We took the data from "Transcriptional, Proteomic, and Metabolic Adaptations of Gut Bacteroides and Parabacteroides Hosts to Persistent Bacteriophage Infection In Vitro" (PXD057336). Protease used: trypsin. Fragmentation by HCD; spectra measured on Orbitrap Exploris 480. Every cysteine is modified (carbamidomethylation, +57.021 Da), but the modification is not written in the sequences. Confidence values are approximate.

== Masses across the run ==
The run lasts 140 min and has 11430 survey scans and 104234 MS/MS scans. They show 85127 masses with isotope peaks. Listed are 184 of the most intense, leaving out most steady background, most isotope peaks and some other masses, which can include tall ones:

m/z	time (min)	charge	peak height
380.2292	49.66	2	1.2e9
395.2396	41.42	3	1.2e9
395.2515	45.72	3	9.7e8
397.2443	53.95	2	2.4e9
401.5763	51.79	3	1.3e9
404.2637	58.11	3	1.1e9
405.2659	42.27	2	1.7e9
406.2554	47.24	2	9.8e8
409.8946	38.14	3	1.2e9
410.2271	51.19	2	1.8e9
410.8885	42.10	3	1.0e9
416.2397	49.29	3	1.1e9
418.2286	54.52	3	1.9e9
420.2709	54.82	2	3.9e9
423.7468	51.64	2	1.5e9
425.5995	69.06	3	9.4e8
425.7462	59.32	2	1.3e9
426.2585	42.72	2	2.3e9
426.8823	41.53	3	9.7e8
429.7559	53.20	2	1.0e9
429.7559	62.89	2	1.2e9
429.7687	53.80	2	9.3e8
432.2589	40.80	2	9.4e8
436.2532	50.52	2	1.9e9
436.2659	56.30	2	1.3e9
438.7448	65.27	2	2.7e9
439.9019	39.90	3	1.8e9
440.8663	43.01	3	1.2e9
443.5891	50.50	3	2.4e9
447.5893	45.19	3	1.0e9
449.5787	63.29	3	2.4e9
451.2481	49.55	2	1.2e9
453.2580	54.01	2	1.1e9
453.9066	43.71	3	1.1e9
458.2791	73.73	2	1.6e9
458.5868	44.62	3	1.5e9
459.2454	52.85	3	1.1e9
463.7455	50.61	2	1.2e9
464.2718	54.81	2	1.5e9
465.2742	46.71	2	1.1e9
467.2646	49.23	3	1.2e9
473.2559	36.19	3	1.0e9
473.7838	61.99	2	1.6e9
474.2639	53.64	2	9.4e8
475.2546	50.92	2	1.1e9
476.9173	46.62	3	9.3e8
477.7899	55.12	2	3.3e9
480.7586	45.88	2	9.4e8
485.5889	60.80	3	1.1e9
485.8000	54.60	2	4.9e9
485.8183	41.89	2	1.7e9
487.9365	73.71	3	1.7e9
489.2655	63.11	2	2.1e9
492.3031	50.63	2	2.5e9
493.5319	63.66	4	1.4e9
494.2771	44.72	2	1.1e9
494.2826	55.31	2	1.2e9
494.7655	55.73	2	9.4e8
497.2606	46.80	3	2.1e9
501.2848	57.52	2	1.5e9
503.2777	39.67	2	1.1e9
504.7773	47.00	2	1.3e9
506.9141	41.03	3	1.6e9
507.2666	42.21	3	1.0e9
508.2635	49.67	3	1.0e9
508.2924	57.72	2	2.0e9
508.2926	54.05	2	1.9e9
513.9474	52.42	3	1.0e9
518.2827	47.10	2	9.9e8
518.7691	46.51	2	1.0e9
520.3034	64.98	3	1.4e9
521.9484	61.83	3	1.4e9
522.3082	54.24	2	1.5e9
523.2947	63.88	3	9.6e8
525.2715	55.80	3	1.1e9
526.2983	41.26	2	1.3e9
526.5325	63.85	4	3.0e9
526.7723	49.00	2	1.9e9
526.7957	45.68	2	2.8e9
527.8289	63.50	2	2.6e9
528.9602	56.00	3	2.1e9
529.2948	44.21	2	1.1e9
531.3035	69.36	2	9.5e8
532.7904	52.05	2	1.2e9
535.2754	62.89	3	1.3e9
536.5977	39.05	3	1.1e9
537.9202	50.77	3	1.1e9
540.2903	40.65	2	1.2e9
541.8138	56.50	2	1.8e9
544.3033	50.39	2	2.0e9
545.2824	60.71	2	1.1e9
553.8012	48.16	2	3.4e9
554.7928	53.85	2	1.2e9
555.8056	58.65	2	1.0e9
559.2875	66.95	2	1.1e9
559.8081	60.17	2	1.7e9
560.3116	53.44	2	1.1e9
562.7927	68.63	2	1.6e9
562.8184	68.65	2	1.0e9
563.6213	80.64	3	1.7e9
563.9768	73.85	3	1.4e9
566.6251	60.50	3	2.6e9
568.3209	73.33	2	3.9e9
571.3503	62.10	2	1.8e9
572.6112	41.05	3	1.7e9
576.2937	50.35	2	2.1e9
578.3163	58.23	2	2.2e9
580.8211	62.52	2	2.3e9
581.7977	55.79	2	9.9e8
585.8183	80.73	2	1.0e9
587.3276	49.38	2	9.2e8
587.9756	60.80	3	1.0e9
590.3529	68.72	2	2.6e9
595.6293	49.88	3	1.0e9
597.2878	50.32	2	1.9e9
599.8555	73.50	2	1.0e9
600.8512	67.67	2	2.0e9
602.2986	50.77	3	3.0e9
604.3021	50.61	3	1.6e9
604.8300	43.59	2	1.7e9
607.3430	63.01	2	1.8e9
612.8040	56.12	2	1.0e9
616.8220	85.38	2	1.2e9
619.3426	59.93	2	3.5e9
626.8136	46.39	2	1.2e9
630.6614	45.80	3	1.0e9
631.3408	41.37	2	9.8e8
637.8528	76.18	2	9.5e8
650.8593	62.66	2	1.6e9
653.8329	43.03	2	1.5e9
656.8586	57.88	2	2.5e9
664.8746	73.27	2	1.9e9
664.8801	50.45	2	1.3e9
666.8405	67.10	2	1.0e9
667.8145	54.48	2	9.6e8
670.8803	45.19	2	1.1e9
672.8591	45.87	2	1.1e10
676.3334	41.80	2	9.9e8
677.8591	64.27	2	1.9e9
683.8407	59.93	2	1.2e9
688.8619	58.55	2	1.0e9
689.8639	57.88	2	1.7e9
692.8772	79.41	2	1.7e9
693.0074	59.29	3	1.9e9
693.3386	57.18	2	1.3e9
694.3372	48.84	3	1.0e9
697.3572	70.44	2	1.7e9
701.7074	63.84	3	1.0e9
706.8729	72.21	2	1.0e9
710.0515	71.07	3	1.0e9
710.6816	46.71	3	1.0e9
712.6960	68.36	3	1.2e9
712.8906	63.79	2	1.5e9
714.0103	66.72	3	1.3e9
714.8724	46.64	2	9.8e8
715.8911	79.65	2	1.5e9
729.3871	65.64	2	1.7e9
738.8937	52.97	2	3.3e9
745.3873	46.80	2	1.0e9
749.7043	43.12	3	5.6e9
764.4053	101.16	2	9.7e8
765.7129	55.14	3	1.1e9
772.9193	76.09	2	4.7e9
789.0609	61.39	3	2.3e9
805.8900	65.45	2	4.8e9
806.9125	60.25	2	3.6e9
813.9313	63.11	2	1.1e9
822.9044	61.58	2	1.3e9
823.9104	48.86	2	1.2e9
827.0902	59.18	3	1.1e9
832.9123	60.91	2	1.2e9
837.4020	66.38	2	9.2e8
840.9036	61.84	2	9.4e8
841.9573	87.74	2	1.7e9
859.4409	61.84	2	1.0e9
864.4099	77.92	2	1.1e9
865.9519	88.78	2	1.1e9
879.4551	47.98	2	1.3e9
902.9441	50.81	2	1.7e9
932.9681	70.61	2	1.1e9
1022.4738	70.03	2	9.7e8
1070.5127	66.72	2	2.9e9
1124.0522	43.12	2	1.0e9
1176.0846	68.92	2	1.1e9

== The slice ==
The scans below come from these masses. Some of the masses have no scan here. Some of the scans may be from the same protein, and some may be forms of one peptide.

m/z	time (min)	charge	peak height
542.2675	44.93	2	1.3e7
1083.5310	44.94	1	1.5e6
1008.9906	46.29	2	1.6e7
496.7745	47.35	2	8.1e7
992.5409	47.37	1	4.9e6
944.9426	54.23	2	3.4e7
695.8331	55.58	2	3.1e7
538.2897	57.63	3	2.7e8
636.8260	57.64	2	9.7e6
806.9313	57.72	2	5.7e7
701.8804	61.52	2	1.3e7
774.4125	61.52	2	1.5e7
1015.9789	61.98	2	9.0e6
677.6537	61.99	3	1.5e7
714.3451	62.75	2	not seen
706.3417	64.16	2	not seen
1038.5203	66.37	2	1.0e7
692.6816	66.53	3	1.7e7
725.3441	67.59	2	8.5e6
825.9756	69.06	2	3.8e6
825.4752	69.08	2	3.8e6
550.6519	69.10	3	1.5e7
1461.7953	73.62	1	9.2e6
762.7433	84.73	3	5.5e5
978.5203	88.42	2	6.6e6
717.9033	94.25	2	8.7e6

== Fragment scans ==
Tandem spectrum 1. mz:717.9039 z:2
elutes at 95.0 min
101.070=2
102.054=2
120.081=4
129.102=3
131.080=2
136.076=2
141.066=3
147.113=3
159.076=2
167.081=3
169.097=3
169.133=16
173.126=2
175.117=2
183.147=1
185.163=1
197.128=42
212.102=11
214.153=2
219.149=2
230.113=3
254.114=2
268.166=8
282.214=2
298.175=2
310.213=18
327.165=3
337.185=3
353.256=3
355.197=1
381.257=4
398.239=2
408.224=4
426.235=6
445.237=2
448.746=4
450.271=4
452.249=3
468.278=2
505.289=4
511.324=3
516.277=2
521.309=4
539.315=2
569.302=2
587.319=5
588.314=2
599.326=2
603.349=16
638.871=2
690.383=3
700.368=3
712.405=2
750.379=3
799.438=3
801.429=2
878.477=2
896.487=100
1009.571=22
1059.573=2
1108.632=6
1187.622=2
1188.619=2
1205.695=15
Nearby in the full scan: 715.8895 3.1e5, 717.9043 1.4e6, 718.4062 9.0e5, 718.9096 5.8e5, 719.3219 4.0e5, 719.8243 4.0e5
Best candidate: ASAPVIPSLFAAYK
Confidence: 99%
Close rivals: none in contention
Peak assignments:
- 120.081: imm F
- 129.102: y1-H2O
- 131.080: a2
- 136.076: imm Y
- 141.066: b2-H2O
- 147.113: y1
- 159.076: b2
- 169.097: int AP
- 169.133: int PV-CO
- 197.128: int PV
- 212.102: b3-H2O
- 230.113: b3
- 268.166: int APV
- 298.175: int IPS
- 310.213: int PVI
- 327.165: b4
- 355.197: int SAPV
- 398.239: a5
- 408.224: b5-H2O
- 426.235: b5
- 448.746: y8(2+)
- 452.249: y4
- 505.289: y9(2+)
- 511.324: a6
- 516.277: int PSLFA
- 521.309: b6-H2O
- 539.315: b6
- 587.319: int PSLFAA
- 599.326: y5
- 603.349: y11(2+)
- 638.871: y12(2+)
- 712.405: y6
- 799.438: y7
- 878.477: y8-H2O
- 896.487: y8
- 1009.571: y9
- 1108.632: y10
- 1205.695: y11

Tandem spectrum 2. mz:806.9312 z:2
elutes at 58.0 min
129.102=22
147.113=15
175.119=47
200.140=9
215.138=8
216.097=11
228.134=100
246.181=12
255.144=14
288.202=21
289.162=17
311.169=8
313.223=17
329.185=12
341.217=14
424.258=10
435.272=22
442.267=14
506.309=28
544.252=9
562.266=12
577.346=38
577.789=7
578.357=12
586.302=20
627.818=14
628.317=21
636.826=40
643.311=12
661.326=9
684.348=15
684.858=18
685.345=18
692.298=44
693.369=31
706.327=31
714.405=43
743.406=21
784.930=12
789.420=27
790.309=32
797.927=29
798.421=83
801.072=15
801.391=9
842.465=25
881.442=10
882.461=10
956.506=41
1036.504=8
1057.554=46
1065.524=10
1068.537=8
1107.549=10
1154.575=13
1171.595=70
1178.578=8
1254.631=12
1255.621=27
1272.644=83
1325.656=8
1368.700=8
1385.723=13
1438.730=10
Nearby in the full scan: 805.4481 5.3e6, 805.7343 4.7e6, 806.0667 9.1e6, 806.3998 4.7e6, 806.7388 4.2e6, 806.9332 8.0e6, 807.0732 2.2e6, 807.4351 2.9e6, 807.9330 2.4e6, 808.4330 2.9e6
Best candidate: GGLLTNTNQHAAFLR
Confidence: 99%
Close rivals: none in contention
Peak assignments:
- 175.119: y1
- 200.140: a3
- 215.138: int LT
- 216.097: int TN
- 228.134: b3
- 288.202: y2
- 311.169: int LTN-H2O
- 313.223: a4
- 329.185: int LTN
- 341.217: b4
- 424.258: b5-H2O
- 435.272: y3
- 442.267: b5
- 506.309: y4
- 577.346: y5
- 577.789: y10-NH3(2+)
- 586.302: y10(2+)
- 627.818: y11-H2O(2+)
- 628.317: y11-NH3(2+)
- 636.826: y11(2+)
- 684.858: y12-NH3(2+)
- 693.369: y12(2+)
- 714.405: y6
- 797.927: precursor-H2O(2+)
- 798.421: precursor-NH3(2+)
- 842.465: y7
- 881.442: b9-H2O
- 956.506: y8
- 1036.504: b10
- 1057.554: y9
- 1107.549: b11
- 1154.575: y10-NH3
- 1171.595: y10
- 1178.578: b12
- 1254.631: y11-H2O
- 1255.621: y11-NH3
- 1272.644: y11
- 1325.656: b13
- 1368.700: y12-NH3
- 1385.723: y12
- 1438.730: b14

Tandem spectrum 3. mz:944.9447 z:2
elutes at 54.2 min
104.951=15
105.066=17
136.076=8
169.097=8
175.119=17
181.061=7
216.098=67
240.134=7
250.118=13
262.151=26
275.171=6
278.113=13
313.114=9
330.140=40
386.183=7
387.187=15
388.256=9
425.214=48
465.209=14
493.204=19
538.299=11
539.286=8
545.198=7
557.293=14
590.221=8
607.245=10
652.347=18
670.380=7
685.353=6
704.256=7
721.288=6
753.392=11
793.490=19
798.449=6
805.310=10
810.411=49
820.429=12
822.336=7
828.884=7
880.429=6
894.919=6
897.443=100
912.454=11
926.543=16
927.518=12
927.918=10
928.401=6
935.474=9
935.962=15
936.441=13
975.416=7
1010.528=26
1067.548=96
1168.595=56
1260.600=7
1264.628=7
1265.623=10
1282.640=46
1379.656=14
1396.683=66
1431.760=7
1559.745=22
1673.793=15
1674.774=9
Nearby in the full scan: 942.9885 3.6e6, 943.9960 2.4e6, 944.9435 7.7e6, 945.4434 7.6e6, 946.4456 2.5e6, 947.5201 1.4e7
Best candidate: SQNYNNTGLSGTNIYSR
Confidence: 99%
Close rivals: none in contention
Peak assignments:
- 136.076: imm Y
- 175.119: y1
- 216.098: b2
- 250.118: int NY-CO
- 262.151: y2
- 278.113: int NY
- 313.114: b3-NH3
- 330.140: b3
- 425.214: y3
- 465.209: a4
- 493.204: b4
- 538.299: y4
- 590.221: b5-NH3
- 607.245: b5
- 652.347: y5
- 704.256: b6-NH3
- 721.288: b6
- 753.392: y6
- 805.310: b7-NH3
- 810.411: y7
- 822.336: b7
- 828.884: y15-NH3(2+)
- 897.443: y8
- 975.416: b9-NH3
- 1010.528: y9
- 1067.548: y10
- 1168.595: y11
- 1264.628: y12-H2O
- 1265.623: y12-NH3
- 1282.640: y12
- 1379.656: y13-NH3
- 1396.683: y13
- 1559.745: y14
- 1673.793: y15

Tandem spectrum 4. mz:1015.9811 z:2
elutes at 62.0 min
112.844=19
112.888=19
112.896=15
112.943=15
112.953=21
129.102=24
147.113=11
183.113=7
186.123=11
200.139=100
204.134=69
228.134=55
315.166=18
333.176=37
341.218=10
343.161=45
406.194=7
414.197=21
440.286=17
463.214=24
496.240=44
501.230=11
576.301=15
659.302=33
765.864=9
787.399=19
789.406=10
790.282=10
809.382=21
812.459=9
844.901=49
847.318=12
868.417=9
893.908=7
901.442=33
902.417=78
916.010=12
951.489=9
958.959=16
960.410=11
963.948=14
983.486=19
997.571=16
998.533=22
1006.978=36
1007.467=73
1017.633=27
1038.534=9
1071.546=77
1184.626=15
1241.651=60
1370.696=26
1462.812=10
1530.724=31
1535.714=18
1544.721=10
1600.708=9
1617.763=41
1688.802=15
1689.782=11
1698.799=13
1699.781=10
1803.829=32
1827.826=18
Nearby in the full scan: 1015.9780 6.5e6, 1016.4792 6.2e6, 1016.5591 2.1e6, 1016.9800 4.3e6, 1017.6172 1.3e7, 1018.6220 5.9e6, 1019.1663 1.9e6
Best candidate: NIDASCEGLGLNKYYEGK
Confidence: 99%
Close rivals: none in contention
Peak assignments:
- 129.102: y1-H2O
- 147.113: y1
- 186.123: y2-H2O
- 200.139: a2
- 204.134: y2
- 228.134: b2
- 315.166: a3
- 333.176: y3
- 341.218: int GLGL
- 343.161: b3
- 414.197: b4
- 496.240: y4
- 501.230: b5
- 659.302: y5
- 765.864: y13(2+)
- 787.399: y6
- 809.382: y14(2+)
- 844.901: y15(2+)
- 847.318: b8
- 893.908: y16-NH3(2+)
- 901.442: y7
- 902.417: y16(2+)
- 958.959: y17(2+)
- 960.410: b9
- 1006.978: precursor-H2O(2+)
- 1007.467: precursor-NH3(2+)
- 1071.546: y9
- 1184.626: y10
- 1241.651: y11
- 1370.696: y12
- 1530.724: y13
- 1535.714: b14
- 1617.763: y14
- 1688.802: y15
- 1803.829: y16
- 1827.826: b16

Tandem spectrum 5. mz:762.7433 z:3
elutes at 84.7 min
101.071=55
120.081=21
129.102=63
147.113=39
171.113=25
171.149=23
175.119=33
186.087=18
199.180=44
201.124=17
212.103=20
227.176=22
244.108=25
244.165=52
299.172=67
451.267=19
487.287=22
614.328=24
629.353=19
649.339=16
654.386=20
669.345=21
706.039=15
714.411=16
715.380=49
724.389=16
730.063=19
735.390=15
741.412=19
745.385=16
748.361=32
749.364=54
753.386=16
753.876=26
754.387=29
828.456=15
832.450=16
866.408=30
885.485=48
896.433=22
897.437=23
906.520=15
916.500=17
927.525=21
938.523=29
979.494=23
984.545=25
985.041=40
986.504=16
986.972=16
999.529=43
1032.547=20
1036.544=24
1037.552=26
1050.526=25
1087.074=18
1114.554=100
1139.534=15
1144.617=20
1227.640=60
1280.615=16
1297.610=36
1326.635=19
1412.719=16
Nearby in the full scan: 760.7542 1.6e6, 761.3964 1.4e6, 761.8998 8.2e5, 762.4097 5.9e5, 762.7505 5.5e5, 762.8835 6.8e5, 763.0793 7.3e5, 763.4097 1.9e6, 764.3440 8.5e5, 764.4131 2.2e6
Best candidate: no confident match
Some peaks fit a peptide that may have been co-isolated: IGQLDNGLTYYIR, 2+, precursor 763.41. Ions: b2 171.113, y1 175.119, b3 299.172, y3 451.267, y4 614.328, y5 715.380, y6 828.456, y7 885.485, y8 999.529, y9 1114.554, y10 1227.640, y12 1412.719

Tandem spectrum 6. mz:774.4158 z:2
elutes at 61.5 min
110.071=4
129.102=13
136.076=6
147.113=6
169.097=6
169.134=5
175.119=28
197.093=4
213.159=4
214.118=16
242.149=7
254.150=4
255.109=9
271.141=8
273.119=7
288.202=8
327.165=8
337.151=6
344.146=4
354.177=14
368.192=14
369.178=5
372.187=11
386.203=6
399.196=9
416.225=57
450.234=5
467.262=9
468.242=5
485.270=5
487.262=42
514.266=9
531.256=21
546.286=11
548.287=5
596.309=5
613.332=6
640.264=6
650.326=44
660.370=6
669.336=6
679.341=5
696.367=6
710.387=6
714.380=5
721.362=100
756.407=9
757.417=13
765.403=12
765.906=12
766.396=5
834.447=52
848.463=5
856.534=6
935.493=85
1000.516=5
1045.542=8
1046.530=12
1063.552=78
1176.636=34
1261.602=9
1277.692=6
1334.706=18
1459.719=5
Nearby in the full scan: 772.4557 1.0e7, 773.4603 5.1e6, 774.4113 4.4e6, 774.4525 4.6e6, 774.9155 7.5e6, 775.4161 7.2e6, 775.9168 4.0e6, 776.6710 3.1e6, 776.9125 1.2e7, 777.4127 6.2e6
Best candidate: VNGTLQTIAYAPGSR
Confidence: 99%
Close rivals: none in contention
Peak assignments:
- 136.076: imm Y
- 169.097: int AP
- 175.119: y1
- 197.093: b2-NH3
- 214.118: b2
- 242.149: int LQ
- 255.109: int NGT-H2O
- 271.141: b3
- 273.119: int NGT
- 354.177: b4-H2O
- 372.187: b4
- 386.203: int NGTL
- 399.196: y4-NH3
- 416.225: y4
- 467.262: b5-H2O
- 485.270: b5
- 487.262: y5
- 596.309: b6-NH3
- 613.332: b6
- 650.326: y6
- 696.367: b7-H2O
- 714.380: b7
- 721.362: y7
- 765.403: precursor-H2O(2+)
- 765.906: precursor-H2O(2+) iso1
- 834.447: y8
- 935.493: y9
- 1045.542: y10-H2O
- 1046.530: y10-NH3
- 1063.552: y10
- 1176.636: y11
- 1277.692: y12
- 1334.706: y13

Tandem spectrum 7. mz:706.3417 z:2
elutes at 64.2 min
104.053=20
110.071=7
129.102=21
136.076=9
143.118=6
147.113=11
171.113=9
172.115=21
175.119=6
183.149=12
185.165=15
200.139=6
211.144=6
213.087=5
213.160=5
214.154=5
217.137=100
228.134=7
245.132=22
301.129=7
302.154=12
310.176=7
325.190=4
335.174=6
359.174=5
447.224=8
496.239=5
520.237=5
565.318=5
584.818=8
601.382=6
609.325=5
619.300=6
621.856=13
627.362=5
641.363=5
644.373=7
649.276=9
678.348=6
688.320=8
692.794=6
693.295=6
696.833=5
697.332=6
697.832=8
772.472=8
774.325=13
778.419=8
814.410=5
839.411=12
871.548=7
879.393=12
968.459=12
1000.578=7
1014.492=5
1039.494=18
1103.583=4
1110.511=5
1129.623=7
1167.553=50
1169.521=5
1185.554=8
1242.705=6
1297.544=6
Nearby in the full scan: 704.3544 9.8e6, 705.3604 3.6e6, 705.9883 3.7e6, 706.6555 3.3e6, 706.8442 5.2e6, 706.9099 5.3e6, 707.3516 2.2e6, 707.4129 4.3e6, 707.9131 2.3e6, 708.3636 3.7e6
Best candidate: MIGAAETELADYK
Confidence: 99%
Close rivals: none in contention
Peak assignments:
- 104.053: imm M
- 129.102: y1-H2O
- 136.076: imm Y
- 147.113: y1
- 217.137: a2
- 245.132: b2
- 302.154: b3
- 310.176: y2
- 496.239: y4
- 609.325: y5
- 697.332: precursor-H2O(2+)
- 697.832: precursor-NH3(2+)
- 839.411: y7
- 968.459: y8
- 1039.494: y9
- 1167.553: y11
Probable co-eluting peptide: AVLEEVKGRADLL, 2+, precursor 706.91. Ions: b2 171.113, y6 644.373, y7 772.472, y9 1000.578, y10 1129.623, y11 1242.705

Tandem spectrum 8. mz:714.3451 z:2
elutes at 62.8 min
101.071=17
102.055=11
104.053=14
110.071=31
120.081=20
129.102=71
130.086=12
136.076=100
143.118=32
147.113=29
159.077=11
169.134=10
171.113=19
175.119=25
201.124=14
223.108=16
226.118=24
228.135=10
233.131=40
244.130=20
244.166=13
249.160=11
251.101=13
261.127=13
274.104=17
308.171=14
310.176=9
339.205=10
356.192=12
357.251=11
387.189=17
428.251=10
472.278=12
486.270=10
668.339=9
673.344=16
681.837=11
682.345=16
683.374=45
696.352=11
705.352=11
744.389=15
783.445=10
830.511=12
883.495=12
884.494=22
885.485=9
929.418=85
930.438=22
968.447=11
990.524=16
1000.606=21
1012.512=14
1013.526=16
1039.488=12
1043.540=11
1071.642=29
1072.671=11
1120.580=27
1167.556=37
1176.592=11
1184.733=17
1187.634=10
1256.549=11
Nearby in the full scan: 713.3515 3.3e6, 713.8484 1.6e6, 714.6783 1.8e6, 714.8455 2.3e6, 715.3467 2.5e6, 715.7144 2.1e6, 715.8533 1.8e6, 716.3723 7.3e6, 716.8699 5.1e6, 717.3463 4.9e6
Against scan 7, the neutral mass is about 16.01 Da heavier. Shared peaks include that scan's y1, y2, y8, y9 and y11.
Best candidate: M[Oxidation]IGAAETELADYK
Confidence: 90%
Close rivals: none in contention
Peak assignments:
- 102.055: imm E
- 104.053: imm M
- 129.102: y1-H2O
- 130.086: y1-NH3
- 136.076: imm Y
- 147.113: y1
- 233.131: a2
- 261.127: b2
- 310.176: y2
- 682.345: precursor-CH4SO(2+)
- 968.447: y8
- 1039.488: y9
- 1167.556: y11

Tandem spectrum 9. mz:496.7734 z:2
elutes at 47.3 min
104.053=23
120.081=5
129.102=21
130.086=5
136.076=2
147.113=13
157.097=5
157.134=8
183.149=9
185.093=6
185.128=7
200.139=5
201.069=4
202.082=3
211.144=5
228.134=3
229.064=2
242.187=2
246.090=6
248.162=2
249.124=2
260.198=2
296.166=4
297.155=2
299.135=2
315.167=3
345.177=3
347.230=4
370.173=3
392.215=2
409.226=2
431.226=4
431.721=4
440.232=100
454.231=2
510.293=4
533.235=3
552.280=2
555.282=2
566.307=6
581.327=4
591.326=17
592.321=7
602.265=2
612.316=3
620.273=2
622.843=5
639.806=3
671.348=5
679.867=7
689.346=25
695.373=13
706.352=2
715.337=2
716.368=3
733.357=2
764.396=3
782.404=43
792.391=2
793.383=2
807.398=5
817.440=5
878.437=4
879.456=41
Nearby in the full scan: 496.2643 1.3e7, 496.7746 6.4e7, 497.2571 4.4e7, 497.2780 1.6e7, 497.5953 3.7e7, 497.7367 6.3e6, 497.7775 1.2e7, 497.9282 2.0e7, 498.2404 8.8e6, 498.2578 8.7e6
Best candidate: IPSNAYSLK
Confidence: 99%
Close rivals: none in contention
Peak assignments:
- 129.102: y1-H2O
- 130.086: y1-NH3
- 136.076: imm Y
- 147.113: y1
- 157.097: int PS-CO
- 183.149: a2
- 185.093: int PS
- 202.082: int SN
- 211.144: b2
- 242.187: y2-H2O
- 260.198: y2
- 299.135: int PSN
- 347.230: y3
- 370.173: int PSNA
- 431.226: y8-H2O(2+)
- 431.721: y8-NH3(2+)
- 440.232: y8(2+)
- 510.293: y4
- 533.235: int PSNAY
- 581.327: y5
- 695.373: y6
- 715.337: b7-H2O
- 733.357: b7
- 764.396: y7-H2O
- 782.404: y7
- 879.456: y8
Probable co-eluting peptide: IATDPYVGR, 2+, precursor 496.26. Ions: b2 185.128, y5 591.326, y6 706.352, y7 807.398, y8 878.437

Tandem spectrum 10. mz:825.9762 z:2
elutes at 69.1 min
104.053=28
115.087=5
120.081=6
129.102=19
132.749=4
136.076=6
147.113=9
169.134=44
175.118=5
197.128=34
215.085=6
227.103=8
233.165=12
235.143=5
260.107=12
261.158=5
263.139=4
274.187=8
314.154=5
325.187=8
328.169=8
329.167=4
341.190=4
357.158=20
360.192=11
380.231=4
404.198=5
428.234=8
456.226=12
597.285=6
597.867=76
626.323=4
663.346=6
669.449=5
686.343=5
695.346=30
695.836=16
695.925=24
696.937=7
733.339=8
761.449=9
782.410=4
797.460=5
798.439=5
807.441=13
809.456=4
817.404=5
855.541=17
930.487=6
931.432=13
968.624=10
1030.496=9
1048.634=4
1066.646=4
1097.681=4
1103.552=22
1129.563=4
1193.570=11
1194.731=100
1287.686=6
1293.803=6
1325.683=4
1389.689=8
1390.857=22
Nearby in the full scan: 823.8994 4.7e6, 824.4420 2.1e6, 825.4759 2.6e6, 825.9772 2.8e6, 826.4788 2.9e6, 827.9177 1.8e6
Best candidate: GAMPVPEISVARPVVK at M+1
Confidence: 99%
Close rivals: none in contention
Peak assignments:
- 104.053: imm M
- 129.102: y1-H2O
- 147.113: y1
- 169.134: int PV-CO
- 197.128: int PV
- 227.103: int PE
- 260.107: b3
- 328.169: int MPV
- 329.167: a4
- 357.158: b4
- 428.234: a5
- 456.226: b5
- 597.867: y11(2+)
- 669.449: y6
- 695.925: y13(2+)
- 761.449: y14(2+)
- 855.541: y8
- 968.624: y9
- 1097.681: y10
- 1194.731: y11
- 1287.686: b13-H2O
- 1293.803: y12
- 1390.857: y13

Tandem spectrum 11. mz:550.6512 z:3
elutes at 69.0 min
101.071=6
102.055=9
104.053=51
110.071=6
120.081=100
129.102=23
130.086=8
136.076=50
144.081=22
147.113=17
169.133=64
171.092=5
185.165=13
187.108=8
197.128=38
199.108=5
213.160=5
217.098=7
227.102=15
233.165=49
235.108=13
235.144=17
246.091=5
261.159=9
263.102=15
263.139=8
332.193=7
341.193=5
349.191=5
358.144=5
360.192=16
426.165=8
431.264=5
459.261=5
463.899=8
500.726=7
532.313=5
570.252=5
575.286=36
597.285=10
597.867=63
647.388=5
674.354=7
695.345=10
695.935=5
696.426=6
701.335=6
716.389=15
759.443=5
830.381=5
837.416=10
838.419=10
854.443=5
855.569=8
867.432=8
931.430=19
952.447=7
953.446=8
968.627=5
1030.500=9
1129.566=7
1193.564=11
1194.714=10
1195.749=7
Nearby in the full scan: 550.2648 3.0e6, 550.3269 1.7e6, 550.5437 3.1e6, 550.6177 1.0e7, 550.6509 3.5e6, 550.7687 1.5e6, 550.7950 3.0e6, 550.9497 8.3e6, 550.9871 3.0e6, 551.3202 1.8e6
Best candidate: GAMPVPEISVARPVVK
Confidence: 90%
Close rivals: none in contention
Peak assignments:
- 101.071: a2
- 102.055: imm E
- 104.053: imm M
- 129.102: y1-H2O
- 130.086: y1-NH3
- 147.113: y1
- 597.867: y11(2+)
- 647.388: y12(2+)
- 695.935: y13(2+)
- 968.627: y9
- 1194.714: y11
Probable co-eluting peptide: FIPVYVTENM[Oxidation]VGHK, 3+, precursor 550.61. Ions: b2 261.159, y3 341.193, y6 701.335, y7 830.381, y8 931.430, y9 1030.500, y10 1193.564

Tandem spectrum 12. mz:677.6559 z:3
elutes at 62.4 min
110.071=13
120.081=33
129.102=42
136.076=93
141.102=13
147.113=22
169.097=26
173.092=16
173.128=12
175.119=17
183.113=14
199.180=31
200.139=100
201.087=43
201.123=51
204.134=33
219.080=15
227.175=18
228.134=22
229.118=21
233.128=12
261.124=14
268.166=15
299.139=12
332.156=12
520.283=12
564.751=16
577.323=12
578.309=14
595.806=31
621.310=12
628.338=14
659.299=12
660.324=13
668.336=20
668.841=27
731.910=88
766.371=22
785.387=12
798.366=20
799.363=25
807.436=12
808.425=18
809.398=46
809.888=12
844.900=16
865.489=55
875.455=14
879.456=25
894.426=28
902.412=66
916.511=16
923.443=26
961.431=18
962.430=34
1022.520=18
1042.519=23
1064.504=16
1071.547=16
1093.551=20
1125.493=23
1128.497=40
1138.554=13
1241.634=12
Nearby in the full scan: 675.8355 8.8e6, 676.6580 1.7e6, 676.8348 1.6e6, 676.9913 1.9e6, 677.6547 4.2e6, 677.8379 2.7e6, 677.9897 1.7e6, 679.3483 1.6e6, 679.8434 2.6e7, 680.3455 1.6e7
Same neutral mass as scan 4, at another charge and at about the same time. Recurring here: scan 4's b2, y1, y2, y5, y9, y15(2+) and y16(2+).
Best candidate: NIDASCEGLGLNKYYEGK
Confidence: 90%
Close rivals: none in contention
Peak assignments:
- 129.102: y1-H2O
- 136.076: imm Y
- 147.113: y1
- 200.139: a2
- 204.134: y2
- 228.134: b2
- 659.299: y5
- 844.900: y15(2+)
- 902.412: y16(2+)
- 1071.547: y9
Probable co-eluting peptide: YPAVNPIDSYSK, 2+, precursor 677.34. Ions: b2 261.124, y7 809.398, y8 923.443, y9 1022.520, y10 1093.551

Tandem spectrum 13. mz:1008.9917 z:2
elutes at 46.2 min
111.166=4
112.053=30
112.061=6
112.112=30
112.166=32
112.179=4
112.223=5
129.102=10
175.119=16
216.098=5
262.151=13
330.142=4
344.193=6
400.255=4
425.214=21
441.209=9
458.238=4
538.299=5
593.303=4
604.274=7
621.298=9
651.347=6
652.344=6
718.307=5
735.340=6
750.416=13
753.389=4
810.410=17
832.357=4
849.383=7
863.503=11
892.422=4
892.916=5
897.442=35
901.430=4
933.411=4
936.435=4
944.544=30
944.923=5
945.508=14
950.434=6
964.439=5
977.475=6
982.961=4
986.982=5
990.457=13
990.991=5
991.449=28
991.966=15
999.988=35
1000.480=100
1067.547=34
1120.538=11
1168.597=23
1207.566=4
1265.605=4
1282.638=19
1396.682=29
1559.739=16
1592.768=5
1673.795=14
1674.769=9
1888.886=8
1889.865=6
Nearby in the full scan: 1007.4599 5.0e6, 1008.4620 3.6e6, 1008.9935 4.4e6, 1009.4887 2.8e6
Compared with scan 3, this peptide measures about 128.09 Da heavier. Recurring here: that scan's y7, y8, y10, y11, y12, y13, y14 and y15. Moved by the same mass: that scan's b2 to 344.193 (b3 here), b3 to 458.238 (b4 here), b4 to 621.298 (b5 here), b5 to 735.340 (b6 here), b6 to 849.383 (b7 here).
Best candidate: KSQNYNNTGLSGTNIYSR
Confidence: 99%
Close rivals: none in contention
Peak assignments:
- 175.119: y1
- 216.098: int SQ
- 262.151: y2
- 330.142: int SQN
- 344.193: b3
- 425.214: y3
- 441.209: b4-NH3
- 458.238: b4
- 538.299: y4
- 593.303: a5
- 604.274: b5-NH3
- 621.298: b5
- 652.344: y5
- 735.340: b6
- 753.389: y6
- 810.410: y7
- 832.357: b7-NH3
- 849.383: b7
- 892.422: y16-H2O(2+)
- 892.916: y16-NH3(2+)
- 897.442: y8
- 901.430: y16(2+)
- 933.411: b8-NH3
- 936.435: y17-NH3(2+)
- 950.434: b8
- 999.988: precursor-H2O(2+)
- 1000.480: precursor-NH3(2+)
- 1067.547: y10
- 1120.538: b10
- 1168.597: y11
- 1207.566: b11
- 1265.605: y12-NH3
- 1282.638: y12
- 1396.682: y13
- 1559.739: y14
- 1592.768: b15
- 1673.795: y15
- 1888.886: y17

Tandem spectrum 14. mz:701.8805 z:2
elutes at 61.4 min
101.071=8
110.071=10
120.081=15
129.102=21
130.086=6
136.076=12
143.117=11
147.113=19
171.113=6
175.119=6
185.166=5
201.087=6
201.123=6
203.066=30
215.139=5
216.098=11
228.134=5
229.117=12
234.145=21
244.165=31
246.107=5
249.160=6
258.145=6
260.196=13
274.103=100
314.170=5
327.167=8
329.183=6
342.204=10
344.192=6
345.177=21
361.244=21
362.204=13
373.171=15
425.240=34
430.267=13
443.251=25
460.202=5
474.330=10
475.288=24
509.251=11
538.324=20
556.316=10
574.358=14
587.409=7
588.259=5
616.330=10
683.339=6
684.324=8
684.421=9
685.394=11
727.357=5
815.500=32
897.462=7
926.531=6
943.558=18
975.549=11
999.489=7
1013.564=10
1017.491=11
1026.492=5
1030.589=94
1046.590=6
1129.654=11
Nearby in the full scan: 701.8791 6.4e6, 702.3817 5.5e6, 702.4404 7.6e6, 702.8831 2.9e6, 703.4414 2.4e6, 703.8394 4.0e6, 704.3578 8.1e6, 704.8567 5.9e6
Best candidate: SDAVSQIQVLQSK
Confidence: 99%
Close rivals: none in contention
Peak assignments:
- 101.071: imm Q
- 129.102: y1-H2O
- 130.086: y1-NH3
- 143.117: int AV-CO
- 147.113: y1
- 171.113: int AV
- 203.066: b2
- 216.098: int SQ
- 228.134: int QV
- 234.145: y2
- 246.107: a3
- 258.145: int AVS
- 274.103: b3
- 329.183: int SQI
- 344.192: y3-H2O
- 345.177: y3-NH3
- 362.204: y3
- 373.171: b4
- 460.202: b5
- 475.288: y4
- 574.358: y5
- 588.259: b6
- 683.339: b7-H2O
- 684.324: b7-NH3
- 685.394: y6-NH3
- 815.500: y7
- 926.531: y8-NH3
- 943.558: y8
- 1013.564: y9-NH3
- 1030.589: y9
- 1129.654: y10

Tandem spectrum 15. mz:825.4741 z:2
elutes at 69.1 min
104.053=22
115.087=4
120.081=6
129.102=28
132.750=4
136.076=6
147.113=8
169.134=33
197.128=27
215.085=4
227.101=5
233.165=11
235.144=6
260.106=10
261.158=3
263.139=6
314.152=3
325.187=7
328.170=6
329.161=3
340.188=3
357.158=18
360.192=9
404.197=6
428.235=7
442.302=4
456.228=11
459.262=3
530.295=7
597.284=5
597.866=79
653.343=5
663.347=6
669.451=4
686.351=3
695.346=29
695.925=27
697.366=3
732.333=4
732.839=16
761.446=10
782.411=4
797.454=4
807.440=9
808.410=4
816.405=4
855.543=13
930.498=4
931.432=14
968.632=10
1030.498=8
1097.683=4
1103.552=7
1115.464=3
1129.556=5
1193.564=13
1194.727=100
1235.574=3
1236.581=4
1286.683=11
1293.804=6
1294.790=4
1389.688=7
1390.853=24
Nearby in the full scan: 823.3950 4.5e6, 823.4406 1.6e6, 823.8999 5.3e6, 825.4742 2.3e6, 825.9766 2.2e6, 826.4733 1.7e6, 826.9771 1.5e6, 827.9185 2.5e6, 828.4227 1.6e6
The same neutral mass as scan 11, in a different charge state and at about the same time. The peaks in common include scan 11's y1, y9, y11, y11(2+) and y13(2+).
Best candidate: GAMPVPEISVARPVVK
Confidence: 99%
Close rivals: none in contention
Peak assignments:
- 104.053: imm M
- 129.102: y1-H2O
- 147.113: y1
- 169.134: int PV-CO
- 197.128: int PV
- 227.101: int PE
- 260.106: b3
- 328.170: int MPV
- 340.188: int PEI
- 357.158: b4
- 428.235: a5
- 442.302: y4
- 456.228: b5
- 597.866: y11(2+)
- 653.343: b13(2+)
- 669.451: y6
- 695.925: y13(2+)
- 761.446: y14(2+)
- 855.543: y8
- 968.632: y9
- 1097.683: y10
- 1194.727: y11
- 1293.804: y12
- 1390.853: y13

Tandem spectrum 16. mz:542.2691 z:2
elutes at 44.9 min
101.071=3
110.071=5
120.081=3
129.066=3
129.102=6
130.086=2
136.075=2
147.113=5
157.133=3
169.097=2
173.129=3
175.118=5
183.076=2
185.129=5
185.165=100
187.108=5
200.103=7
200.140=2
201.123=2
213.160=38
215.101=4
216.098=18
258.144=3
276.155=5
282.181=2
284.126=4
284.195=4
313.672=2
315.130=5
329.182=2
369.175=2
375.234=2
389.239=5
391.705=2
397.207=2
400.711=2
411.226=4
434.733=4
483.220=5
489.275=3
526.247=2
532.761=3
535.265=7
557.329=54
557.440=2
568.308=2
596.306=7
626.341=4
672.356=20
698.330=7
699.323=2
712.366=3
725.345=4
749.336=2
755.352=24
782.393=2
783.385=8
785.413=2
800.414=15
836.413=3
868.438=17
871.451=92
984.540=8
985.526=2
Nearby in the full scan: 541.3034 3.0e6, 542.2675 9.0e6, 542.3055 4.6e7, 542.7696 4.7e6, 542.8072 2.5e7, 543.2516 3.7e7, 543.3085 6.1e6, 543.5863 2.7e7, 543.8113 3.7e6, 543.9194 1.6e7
Best candidate: TNLGYCTVR
Confidence: 90%
Close rivals: none in contention
Peak assignments:
- 136.075: imm Y
- 175.118: y1
- 216.098: b2
- 329.182: b3
- 369.175: b4-NH3
- 375.234: y3
- 535.265: y4
- 698.330: y5
- 755.352: y6
- 868.438: y7
Probable co-eluting peptide: VIAQDPAIEK, 2+, precursor 542.31. Ions: y1 147.113, b2 213.160, y2 276.155, b3 284.195, y3 389.239, y5 557.329, y6 672.356, y7 800.414, y8 871.451, y9 984.540

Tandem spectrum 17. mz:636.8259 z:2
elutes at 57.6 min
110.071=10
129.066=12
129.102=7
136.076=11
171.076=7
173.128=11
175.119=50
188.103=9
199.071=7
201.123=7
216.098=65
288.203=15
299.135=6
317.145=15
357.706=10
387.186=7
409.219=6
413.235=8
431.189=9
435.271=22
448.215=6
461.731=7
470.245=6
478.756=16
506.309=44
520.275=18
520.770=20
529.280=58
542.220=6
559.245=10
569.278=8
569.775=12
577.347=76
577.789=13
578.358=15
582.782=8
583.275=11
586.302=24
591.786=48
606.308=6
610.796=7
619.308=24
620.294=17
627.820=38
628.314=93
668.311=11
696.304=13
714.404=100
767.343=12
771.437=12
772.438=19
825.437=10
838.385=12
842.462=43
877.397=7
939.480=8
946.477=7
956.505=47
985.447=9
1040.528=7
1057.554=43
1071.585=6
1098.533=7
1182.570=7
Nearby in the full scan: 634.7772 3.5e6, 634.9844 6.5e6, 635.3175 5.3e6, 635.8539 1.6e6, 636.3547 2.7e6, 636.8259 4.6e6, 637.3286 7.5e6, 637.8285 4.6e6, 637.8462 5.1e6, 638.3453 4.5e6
Compared with scan 2, the neutral mass is about 340.21 Da lighter. Recurring here: scan 2's y3, y4, y5, y6, y7, y8, y9 and y10(2+). Moved by the same mass: that scan's b10 to 696.304 (b6 here), b11 to 767.343 (b7 here), b12 to 838.385 (b8 here), b13 to 985.447 (b9 here), b14 to 1098.533 (b10 here).
Best candidate: TNTNQHAAFLR
Confidence: 99%
Close rivals: none in contention
Peak assignments:
- 110.071: imm H
- 175.119: y1
- 188.103: a2
- 199.071: b2-NH3
- 216.098: b2
- 288.203: y2
- 299.135: b3-H2O
- 317.145: b3
- 357.706: y6(2+)
- 431.189: b4
- 435.271: y3
- 470.245: y8-NH3(2+)
- 478.756: y8(2+)
- 506.309: y4
- 520.275: y9-H2O(2+)
- 520.770: y9-NH3(2+)
- 529.280: y9(2+)
- 542.220: b5-NH3
- 559.245: b5
- 577.347: y5
- 577.789: y10-NH3(2+)
- 586.302: y10(2+)
- 627.820: precursor-H2O(2+)
- 628.314: precursor-NH3(2+)
- 668.311: a6
- 696.304: b6
- 714.404: y6
- 767.343: b7
- 825.437: y7-NH3
- 838.385: b8
- 842.462: y7
- 939.480: y8-NH3
- 956.505: y8
- 985.447: b9
- 1040.528: y9-NH3
- 1057.554: y9
- 1098.533: b10

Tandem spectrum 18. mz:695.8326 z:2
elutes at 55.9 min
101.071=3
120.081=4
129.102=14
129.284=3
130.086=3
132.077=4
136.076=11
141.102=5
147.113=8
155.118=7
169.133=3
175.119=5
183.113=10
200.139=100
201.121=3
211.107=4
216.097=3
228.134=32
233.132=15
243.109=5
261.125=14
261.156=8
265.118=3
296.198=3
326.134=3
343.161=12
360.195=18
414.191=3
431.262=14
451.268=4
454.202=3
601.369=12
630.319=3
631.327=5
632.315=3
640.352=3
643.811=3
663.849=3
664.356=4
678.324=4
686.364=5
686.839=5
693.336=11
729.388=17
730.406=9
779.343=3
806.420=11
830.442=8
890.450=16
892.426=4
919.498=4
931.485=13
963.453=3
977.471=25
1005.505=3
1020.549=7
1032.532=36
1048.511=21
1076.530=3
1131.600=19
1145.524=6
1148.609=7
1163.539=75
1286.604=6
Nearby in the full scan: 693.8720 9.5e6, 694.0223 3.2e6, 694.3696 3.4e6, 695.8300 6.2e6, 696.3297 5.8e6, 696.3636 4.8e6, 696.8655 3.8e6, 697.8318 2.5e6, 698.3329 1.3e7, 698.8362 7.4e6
Compared with scan 12, this peptide measures about 640.30 Da lighter. Shared peaks include scan 12's b2 and y1. Moved by the same mass: that scan's y9 to 431.262 (y4 here).
Best candidate: NIDASCEGLGLNK
Confidence: 99%
Close rivals: none in contention
Peak assignments:
- 129.102: y1-H2O
- 130.086: y1-NH3
- 147.113: y1
- 200.139: a2
- 211.107: b2-NH3
- 228.134: b2
- 261.156: y2
- 326.134: b3-NH3
- 343.161: b3
- 431.262: y4
- 601.369: y6
- 730.406: y7
- 890.450: y8
- 977.471: y9
- 1048.511: y10
- 1145.524: y11-H2O
- 1163.539: y11
Probable co-eluting peptide: M[Oxidation]LVTTTPTIEGGR, 2+, precursor 696.36. Ions: y1 175.119, b2 261.125, b3 360.195, y7 729.388, y8 830.442, y9 931.485, y10 1032.532, y11 1131.600

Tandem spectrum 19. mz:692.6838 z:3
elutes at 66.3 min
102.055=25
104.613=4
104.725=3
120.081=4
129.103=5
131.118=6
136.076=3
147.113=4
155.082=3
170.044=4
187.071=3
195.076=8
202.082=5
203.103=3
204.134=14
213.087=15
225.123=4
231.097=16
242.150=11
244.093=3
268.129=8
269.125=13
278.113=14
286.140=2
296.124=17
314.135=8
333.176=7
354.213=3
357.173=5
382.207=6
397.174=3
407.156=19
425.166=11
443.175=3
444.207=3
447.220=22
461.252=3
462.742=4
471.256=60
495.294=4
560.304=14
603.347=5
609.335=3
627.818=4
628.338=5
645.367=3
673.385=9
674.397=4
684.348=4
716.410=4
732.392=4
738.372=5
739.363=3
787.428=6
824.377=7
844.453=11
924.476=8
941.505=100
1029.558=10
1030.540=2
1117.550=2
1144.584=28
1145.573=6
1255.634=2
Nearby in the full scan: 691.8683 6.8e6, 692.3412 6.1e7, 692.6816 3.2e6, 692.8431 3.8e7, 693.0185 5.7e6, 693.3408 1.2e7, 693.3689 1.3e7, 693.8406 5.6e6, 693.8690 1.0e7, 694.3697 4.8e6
Best candidate: SNVTTSQAAVSNAEAALNTAR
Confidence: 90%
Close rivals: none in contention
Peak assignments:
- 102.055: imm E
- 202.082: b2
- 461.252: y4
- 628.338: y6-NH3
- 645.367: y6
- 716.410: y7
- 1030.540: y10
- 1117.550: y11
Probable co-eluting peptide: IQDSPIESVEIR, 2+, precursor 693.37. Ions: b2 242.150, b4 444.207, y5 603.347, y6 732.392, y9 1029.558, y10 1144.584

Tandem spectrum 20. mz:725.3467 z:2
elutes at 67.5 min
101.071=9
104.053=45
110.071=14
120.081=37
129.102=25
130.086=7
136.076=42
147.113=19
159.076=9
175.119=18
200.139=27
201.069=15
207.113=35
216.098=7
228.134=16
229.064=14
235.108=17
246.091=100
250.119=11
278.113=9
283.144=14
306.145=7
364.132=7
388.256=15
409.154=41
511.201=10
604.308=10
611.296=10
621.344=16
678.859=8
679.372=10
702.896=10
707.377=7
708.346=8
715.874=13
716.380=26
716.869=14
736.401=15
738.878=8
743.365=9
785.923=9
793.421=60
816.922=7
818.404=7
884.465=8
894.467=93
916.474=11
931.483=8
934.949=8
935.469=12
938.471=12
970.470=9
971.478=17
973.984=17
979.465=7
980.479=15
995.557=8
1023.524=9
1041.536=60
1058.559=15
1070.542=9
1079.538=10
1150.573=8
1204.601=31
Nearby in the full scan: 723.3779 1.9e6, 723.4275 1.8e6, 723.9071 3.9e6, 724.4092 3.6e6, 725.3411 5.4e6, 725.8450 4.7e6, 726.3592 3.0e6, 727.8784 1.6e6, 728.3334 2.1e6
Best candidate: MNYFTGGYQGALK
Confidence: 99%
Close rivals: none in contention
Peak assignments:
- 101.071: imm Q
- 104.053: imm M
- 120.081: imm F
- 129.102: y1-H2O
- 130.086: y1-NH3
- 136.076: imm Y
- 147.113: y1
- 159.076: int TG
- 216.098: int TGG
- 229.064: b2-NH3
- 246.091: b2
- 250.119: int NY-CO
- 278.113: int NY
- 306.145: int FTG
- 388.256: y4
- 409.154: b3
- 679.372: y6
- 736.401: y7
- 793.421: y8
- 894.467: y9
- 1023.524: y10-H2O
- 1041.536: y10
- 1204.601: y11

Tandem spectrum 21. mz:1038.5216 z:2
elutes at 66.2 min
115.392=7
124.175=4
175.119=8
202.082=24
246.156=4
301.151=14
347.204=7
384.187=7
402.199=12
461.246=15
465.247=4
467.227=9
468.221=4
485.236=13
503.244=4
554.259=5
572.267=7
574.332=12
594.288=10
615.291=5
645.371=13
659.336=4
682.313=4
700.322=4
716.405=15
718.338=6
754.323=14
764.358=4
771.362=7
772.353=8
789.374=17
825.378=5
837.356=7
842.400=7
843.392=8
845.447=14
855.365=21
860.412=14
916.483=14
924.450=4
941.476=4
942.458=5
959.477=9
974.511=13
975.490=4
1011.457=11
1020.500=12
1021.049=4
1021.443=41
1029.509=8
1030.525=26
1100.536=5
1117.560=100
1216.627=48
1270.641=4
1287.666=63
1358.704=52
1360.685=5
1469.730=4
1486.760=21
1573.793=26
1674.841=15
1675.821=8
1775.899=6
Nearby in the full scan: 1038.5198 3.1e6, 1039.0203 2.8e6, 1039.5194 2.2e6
Same neutral mass as scan 19, at another charge and at about the same time. The peaks in common include that scan's b2, y4, y6, y7, y10 and y11.
Best candidate: SNVTTSQAAVSNAEAALNTAR
Confidence: 99%
Close rivals: none in contention
Peak assignments:
- 175.119: y1
- 202.082: b2
- 246.156: y2
- 301.151: b3
- 347.204: y3
- 384.187: b4-H2O
- 402.199: b4
- 461.246: y4
- 485.236: b5-H2O
- 503.244: b5
- 572.267: b6-H2O
- 574.332: y5
- 645.371: y6
- 700.322: b7-H2O
- 716.405: y7
- 718.338: b7
- 771.362: b8-H2O
- 772.353: b8-NH3
- 789.374: b8
- 842.400: b9-H2O
- 843.392: b9-NH3
- 845.447: y8
- 860.412: b9
- 916.483: y9
- 941.476: b10-H2O
- 942.458: b10-NH3
- 959.477: b10
- 1029.509: precursor-H2O(2+)
- 1030.525: y10
- 1100.536: y11-NH3
- 1117.560: y11
- 1216.627: y12
- 1270.641: y13-NH3
- 1287.666: y13
- 1358.704: y14
- 1469.730: y15-NH3
- 1486.760: y15
- 1573.793: y16
- 1674.841: y17
- 1775.899: y18

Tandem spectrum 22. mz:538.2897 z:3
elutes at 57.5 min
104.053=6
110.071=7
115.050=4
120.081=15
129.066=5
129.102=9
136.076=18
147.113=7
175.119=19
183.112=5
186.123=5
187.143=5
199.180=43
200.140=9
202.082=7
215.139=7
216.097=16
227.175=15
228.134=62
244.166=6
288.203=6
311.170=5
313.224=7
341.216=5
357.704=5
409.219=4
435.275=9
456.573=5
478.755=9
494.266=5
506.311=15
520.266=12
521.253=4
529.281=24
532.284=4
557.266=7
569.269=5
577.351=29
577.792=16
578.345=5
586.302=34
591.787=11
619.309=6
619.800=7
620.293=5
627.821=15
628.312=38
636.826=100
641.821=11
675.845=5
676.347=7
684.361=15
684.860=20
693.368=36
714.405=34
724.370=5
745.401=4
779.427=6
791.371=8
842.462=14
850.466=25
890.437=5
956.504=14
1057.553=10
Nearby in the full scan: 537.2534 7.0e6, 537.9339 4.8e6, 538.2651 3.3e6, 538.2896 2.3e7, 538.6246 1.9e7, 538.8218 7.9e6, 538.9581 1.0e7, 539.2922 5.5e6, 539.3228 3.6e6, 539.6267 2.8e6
Same neutral mass as scan 2, at another charge and at about the same time. The peaks in common include scan 2's y5, y6, y7, y8, y9, y10(2+), y11(2+) and y12(2+).
Best candidate: GGLLTNTNQHAAFLR
Confidence: 99%
Close rivals: none in contention
Peak assignments:
- 110.071: imm H
- 115.050: b2
- 120.081: imm F
- 175.119: y1
- 187.143: int LT-CO
- 199.180: int LL-CO
- 200.140: a3
- 215.139: int LT
- 216.097: int TN
- 227.175: int LL
- 228.134: b3
- 288.203: y2
- 313.224: a4
- 341.216: b4
- 357.704: y6(2+)
- 435.275: y3
- 478.755: y8(2+)
- 506.311: y4
- 529.281: y9(2+)
- 532.284: precursor-H2O(3+)
- 577.351: y5
- 577.792: y10-NH3(2+)
- 586.302: y10(2+)
- 627.821: y11-H2O(2+)
- 628.312: y11-NH3(2+)
- 636.826: y11(2+)
- 684.361: y12-H2O(2+)
- 684.860: y12-NH3(2+)
- 693.368: y12(2+)
- 714.405: y6
- 842.462: y7
- 956.504: y8
- 1057.553: y9

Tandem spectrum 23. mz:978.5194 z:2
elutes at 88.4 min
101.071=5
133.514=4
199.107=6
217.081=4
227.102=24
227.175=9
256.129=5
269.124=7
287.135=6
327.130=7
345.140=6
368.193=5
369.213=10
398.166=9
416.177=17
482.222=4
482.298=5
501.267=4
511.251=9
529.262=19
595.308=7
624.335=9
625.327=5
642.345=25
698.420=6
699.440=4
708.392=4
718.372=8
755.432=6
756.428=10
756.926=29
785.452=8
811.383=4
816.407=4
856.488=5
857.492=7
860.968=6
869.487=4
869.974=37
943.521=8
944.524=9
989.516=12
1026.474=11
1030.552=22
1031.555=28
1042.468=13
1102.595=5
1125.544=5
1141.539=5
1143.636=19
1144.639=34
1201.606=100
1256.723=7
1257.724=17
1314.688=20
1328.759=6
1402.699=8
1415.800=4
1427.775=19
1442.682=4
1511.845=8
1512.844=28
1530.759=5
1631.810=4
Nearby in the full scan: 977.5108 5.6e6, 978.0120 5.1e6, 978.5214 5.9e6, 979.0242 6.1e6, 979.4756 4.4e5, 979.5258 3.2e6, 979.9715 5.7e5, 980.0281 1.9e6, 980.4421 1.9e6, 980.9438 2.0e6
Best candidate: ESQAILIPDASIGTDQLGK
Confidence: 90%
Close rivals: none in contention
Peak assignments:
- 101.071: imm Q
- 217.081: b2
- 269.124: int SQA-H2O
- 287.135: int SQA
- 327.130: b3-H2O
- 345.140: b3
- 398.166: b4-H2O
- 416.177: b4
- 501.267: a5
- 511.251: b5-H2O
- 529.262: b5
- 624.335: b6-H2O
- 642.345: b6
- 718.372: y7
- 755.432: b7
- 989.516: y10
- 1201.606: y12
- 1314.688: y13
- 1427.775: y14
Probable co-eluting peptide: SEPEPSAIISSASPILAER, 2+, precursor 977.51. Ions: y6 698.420, y7 785.452, b8 811.383, y8 856.488, y9 943.521, y10 1030.552, y11 1143.636, y12 1256.723, y15 1511.845

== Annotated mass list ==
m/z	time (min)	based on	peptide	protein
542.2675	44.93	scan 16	TNLGYCTVR	Efflux RND transporter periplasmic adaptor subunit (A0AAQ0LPR7)
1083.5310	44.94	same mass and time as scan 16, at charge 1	TNLGYCTVR	Efflux RND transporter periplasmic adaptor subunit (A0AAQ0LPR7)
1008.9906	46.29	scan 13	KSQNYNNTGLSGTNIYSR	Outer membrane protein beta-barrel domain-containing protein (A0A3E4KWF8)
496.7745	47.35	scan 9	IPSNAYSLK	Outer membrane protein beta-barrel domain-containing protein (A0A3E4KWF8)
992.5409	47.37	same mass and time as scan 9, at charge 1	IPSNAYSLK	Outer membrane protein beta-barrel domain-containing protein (A0A3E4KWF8)
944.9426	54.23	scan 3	SQNYNNTGLSGTNIYSR	Outer membrane protein beta-barrel domain-containing protein (A0A3E4KWF8)
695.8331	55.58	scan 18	NIDASCEGLGLNK	Outer membrane protein beta-barrel domain-containing protein (A0A3E4KWF8)
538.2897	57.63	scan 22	GGLLTNTNQHAAFLR	Outer membrane protein beta-barrel domain-containing protein (A0A3E4KWF8)
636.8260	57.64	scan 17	TNTNQHAAFLR	Outer membrane protein beta-barrel domain-containing protein (A0A3E4KWF8)
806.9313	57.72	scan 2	GGLLTNTNQHAAFLR	Outer membrane protein beta-barrel domain-containing protein (A0A3E4KWF8)
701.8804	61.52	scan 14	SDAVSQIQVLQSK	Efflux RND transporter periplasmic adaptor subunit (A0AAQ0LPR7)
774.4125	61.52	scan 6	VNGTLQTIAYAPGSR	Efflux RND transporter periplasmic adaptor subunit (A0AAQ0LPR7)
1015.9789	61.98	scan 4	NIDASCEGLGLNKYYEGK	Outer membrane protein beta-barrel domain-containing protein (A0A3E4KWF8)
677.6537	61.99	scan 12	NIDASCEGLGLNKYYEGK	Outer membrane protein beta-barrel domain-containing protein (A0A3E4KWF8)
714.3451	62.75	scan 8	M[Oxidation]IGAAETELADYK	Outer membrane protein beta-barrel domain-containing protein (A0A3E4KWF8)
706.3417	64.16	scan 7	MIGAAETELADYK	Outer membrane protein beta-barrel domain-containing protein (A0A3E4KWF8)
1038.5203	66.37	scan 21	SNVTTSQAAVSNAEAALNTAR	Efflux RND transporter periplasmic adaptor subunit (A0AAQ0LPR7)
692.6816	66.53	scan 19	SNVTTSQAAVSNAEAALNTAR	Efflux RND transporter periplasmic adaptor subunit (A0AAQ0LPR7)
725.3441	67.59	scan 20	MNYFTGGYQGALK	Outer membrane protein beta-barrel domain-containing protein (A0A3E4KWF8)
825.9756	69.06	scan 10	GAMPVPEISVARPVVK at M+1	Efflux RND transporter periplasmic adaptor subunit (A0AAQ0LPR7)
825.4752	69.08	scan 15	GAMPVPEISVARPVVK	Efflux RND transporter periplasmic adaptor subunit (A0AAQ0LPR7)
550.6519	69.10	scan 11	GAMPVPEISVARPVVK	Efflux RND transporter periplasmic adaptor subunit (A0AAQ0LPR7)
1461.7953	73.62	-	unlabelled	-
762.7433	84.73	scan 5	unlabelled	-
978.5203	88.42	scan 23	ESQAILIPDASIGTDQLGK	Efflux RND transporter periplasmic adaptor subunit (A0AAQ0LPR7)
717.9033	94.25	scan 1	ASAPVIPSLFAAYK	Outer membrane protein beta-barrel domain-containing protein (A0A3E4KWF8)

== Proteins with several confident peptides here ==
- Scans 1, 2, 3, 4, 7, 8, 9, 12, 13, 17, 18, 20 and 22: 10 peptides of Outer membrane protein beta-barrel domain-containing protein (DWX27_12900, A0A3E4KWF8, Bacteroides intestinalis). These scans cover residues 21-35, 77-108, 149-157, 189-201, 274-286 and 413-430 of its 443 residues.
- Scans 6, 10, 11, 14, 15, 16, 19, 21 and 23: 6 peptides of Efflux RND transporter periplasmic adaptor subunit (DWX27_05390, A0AAQ0LPR7, Bacteroides intestinalis). These scans cover residues 27-42, 66-80, 129-171 and 296-314 of its 372 residues.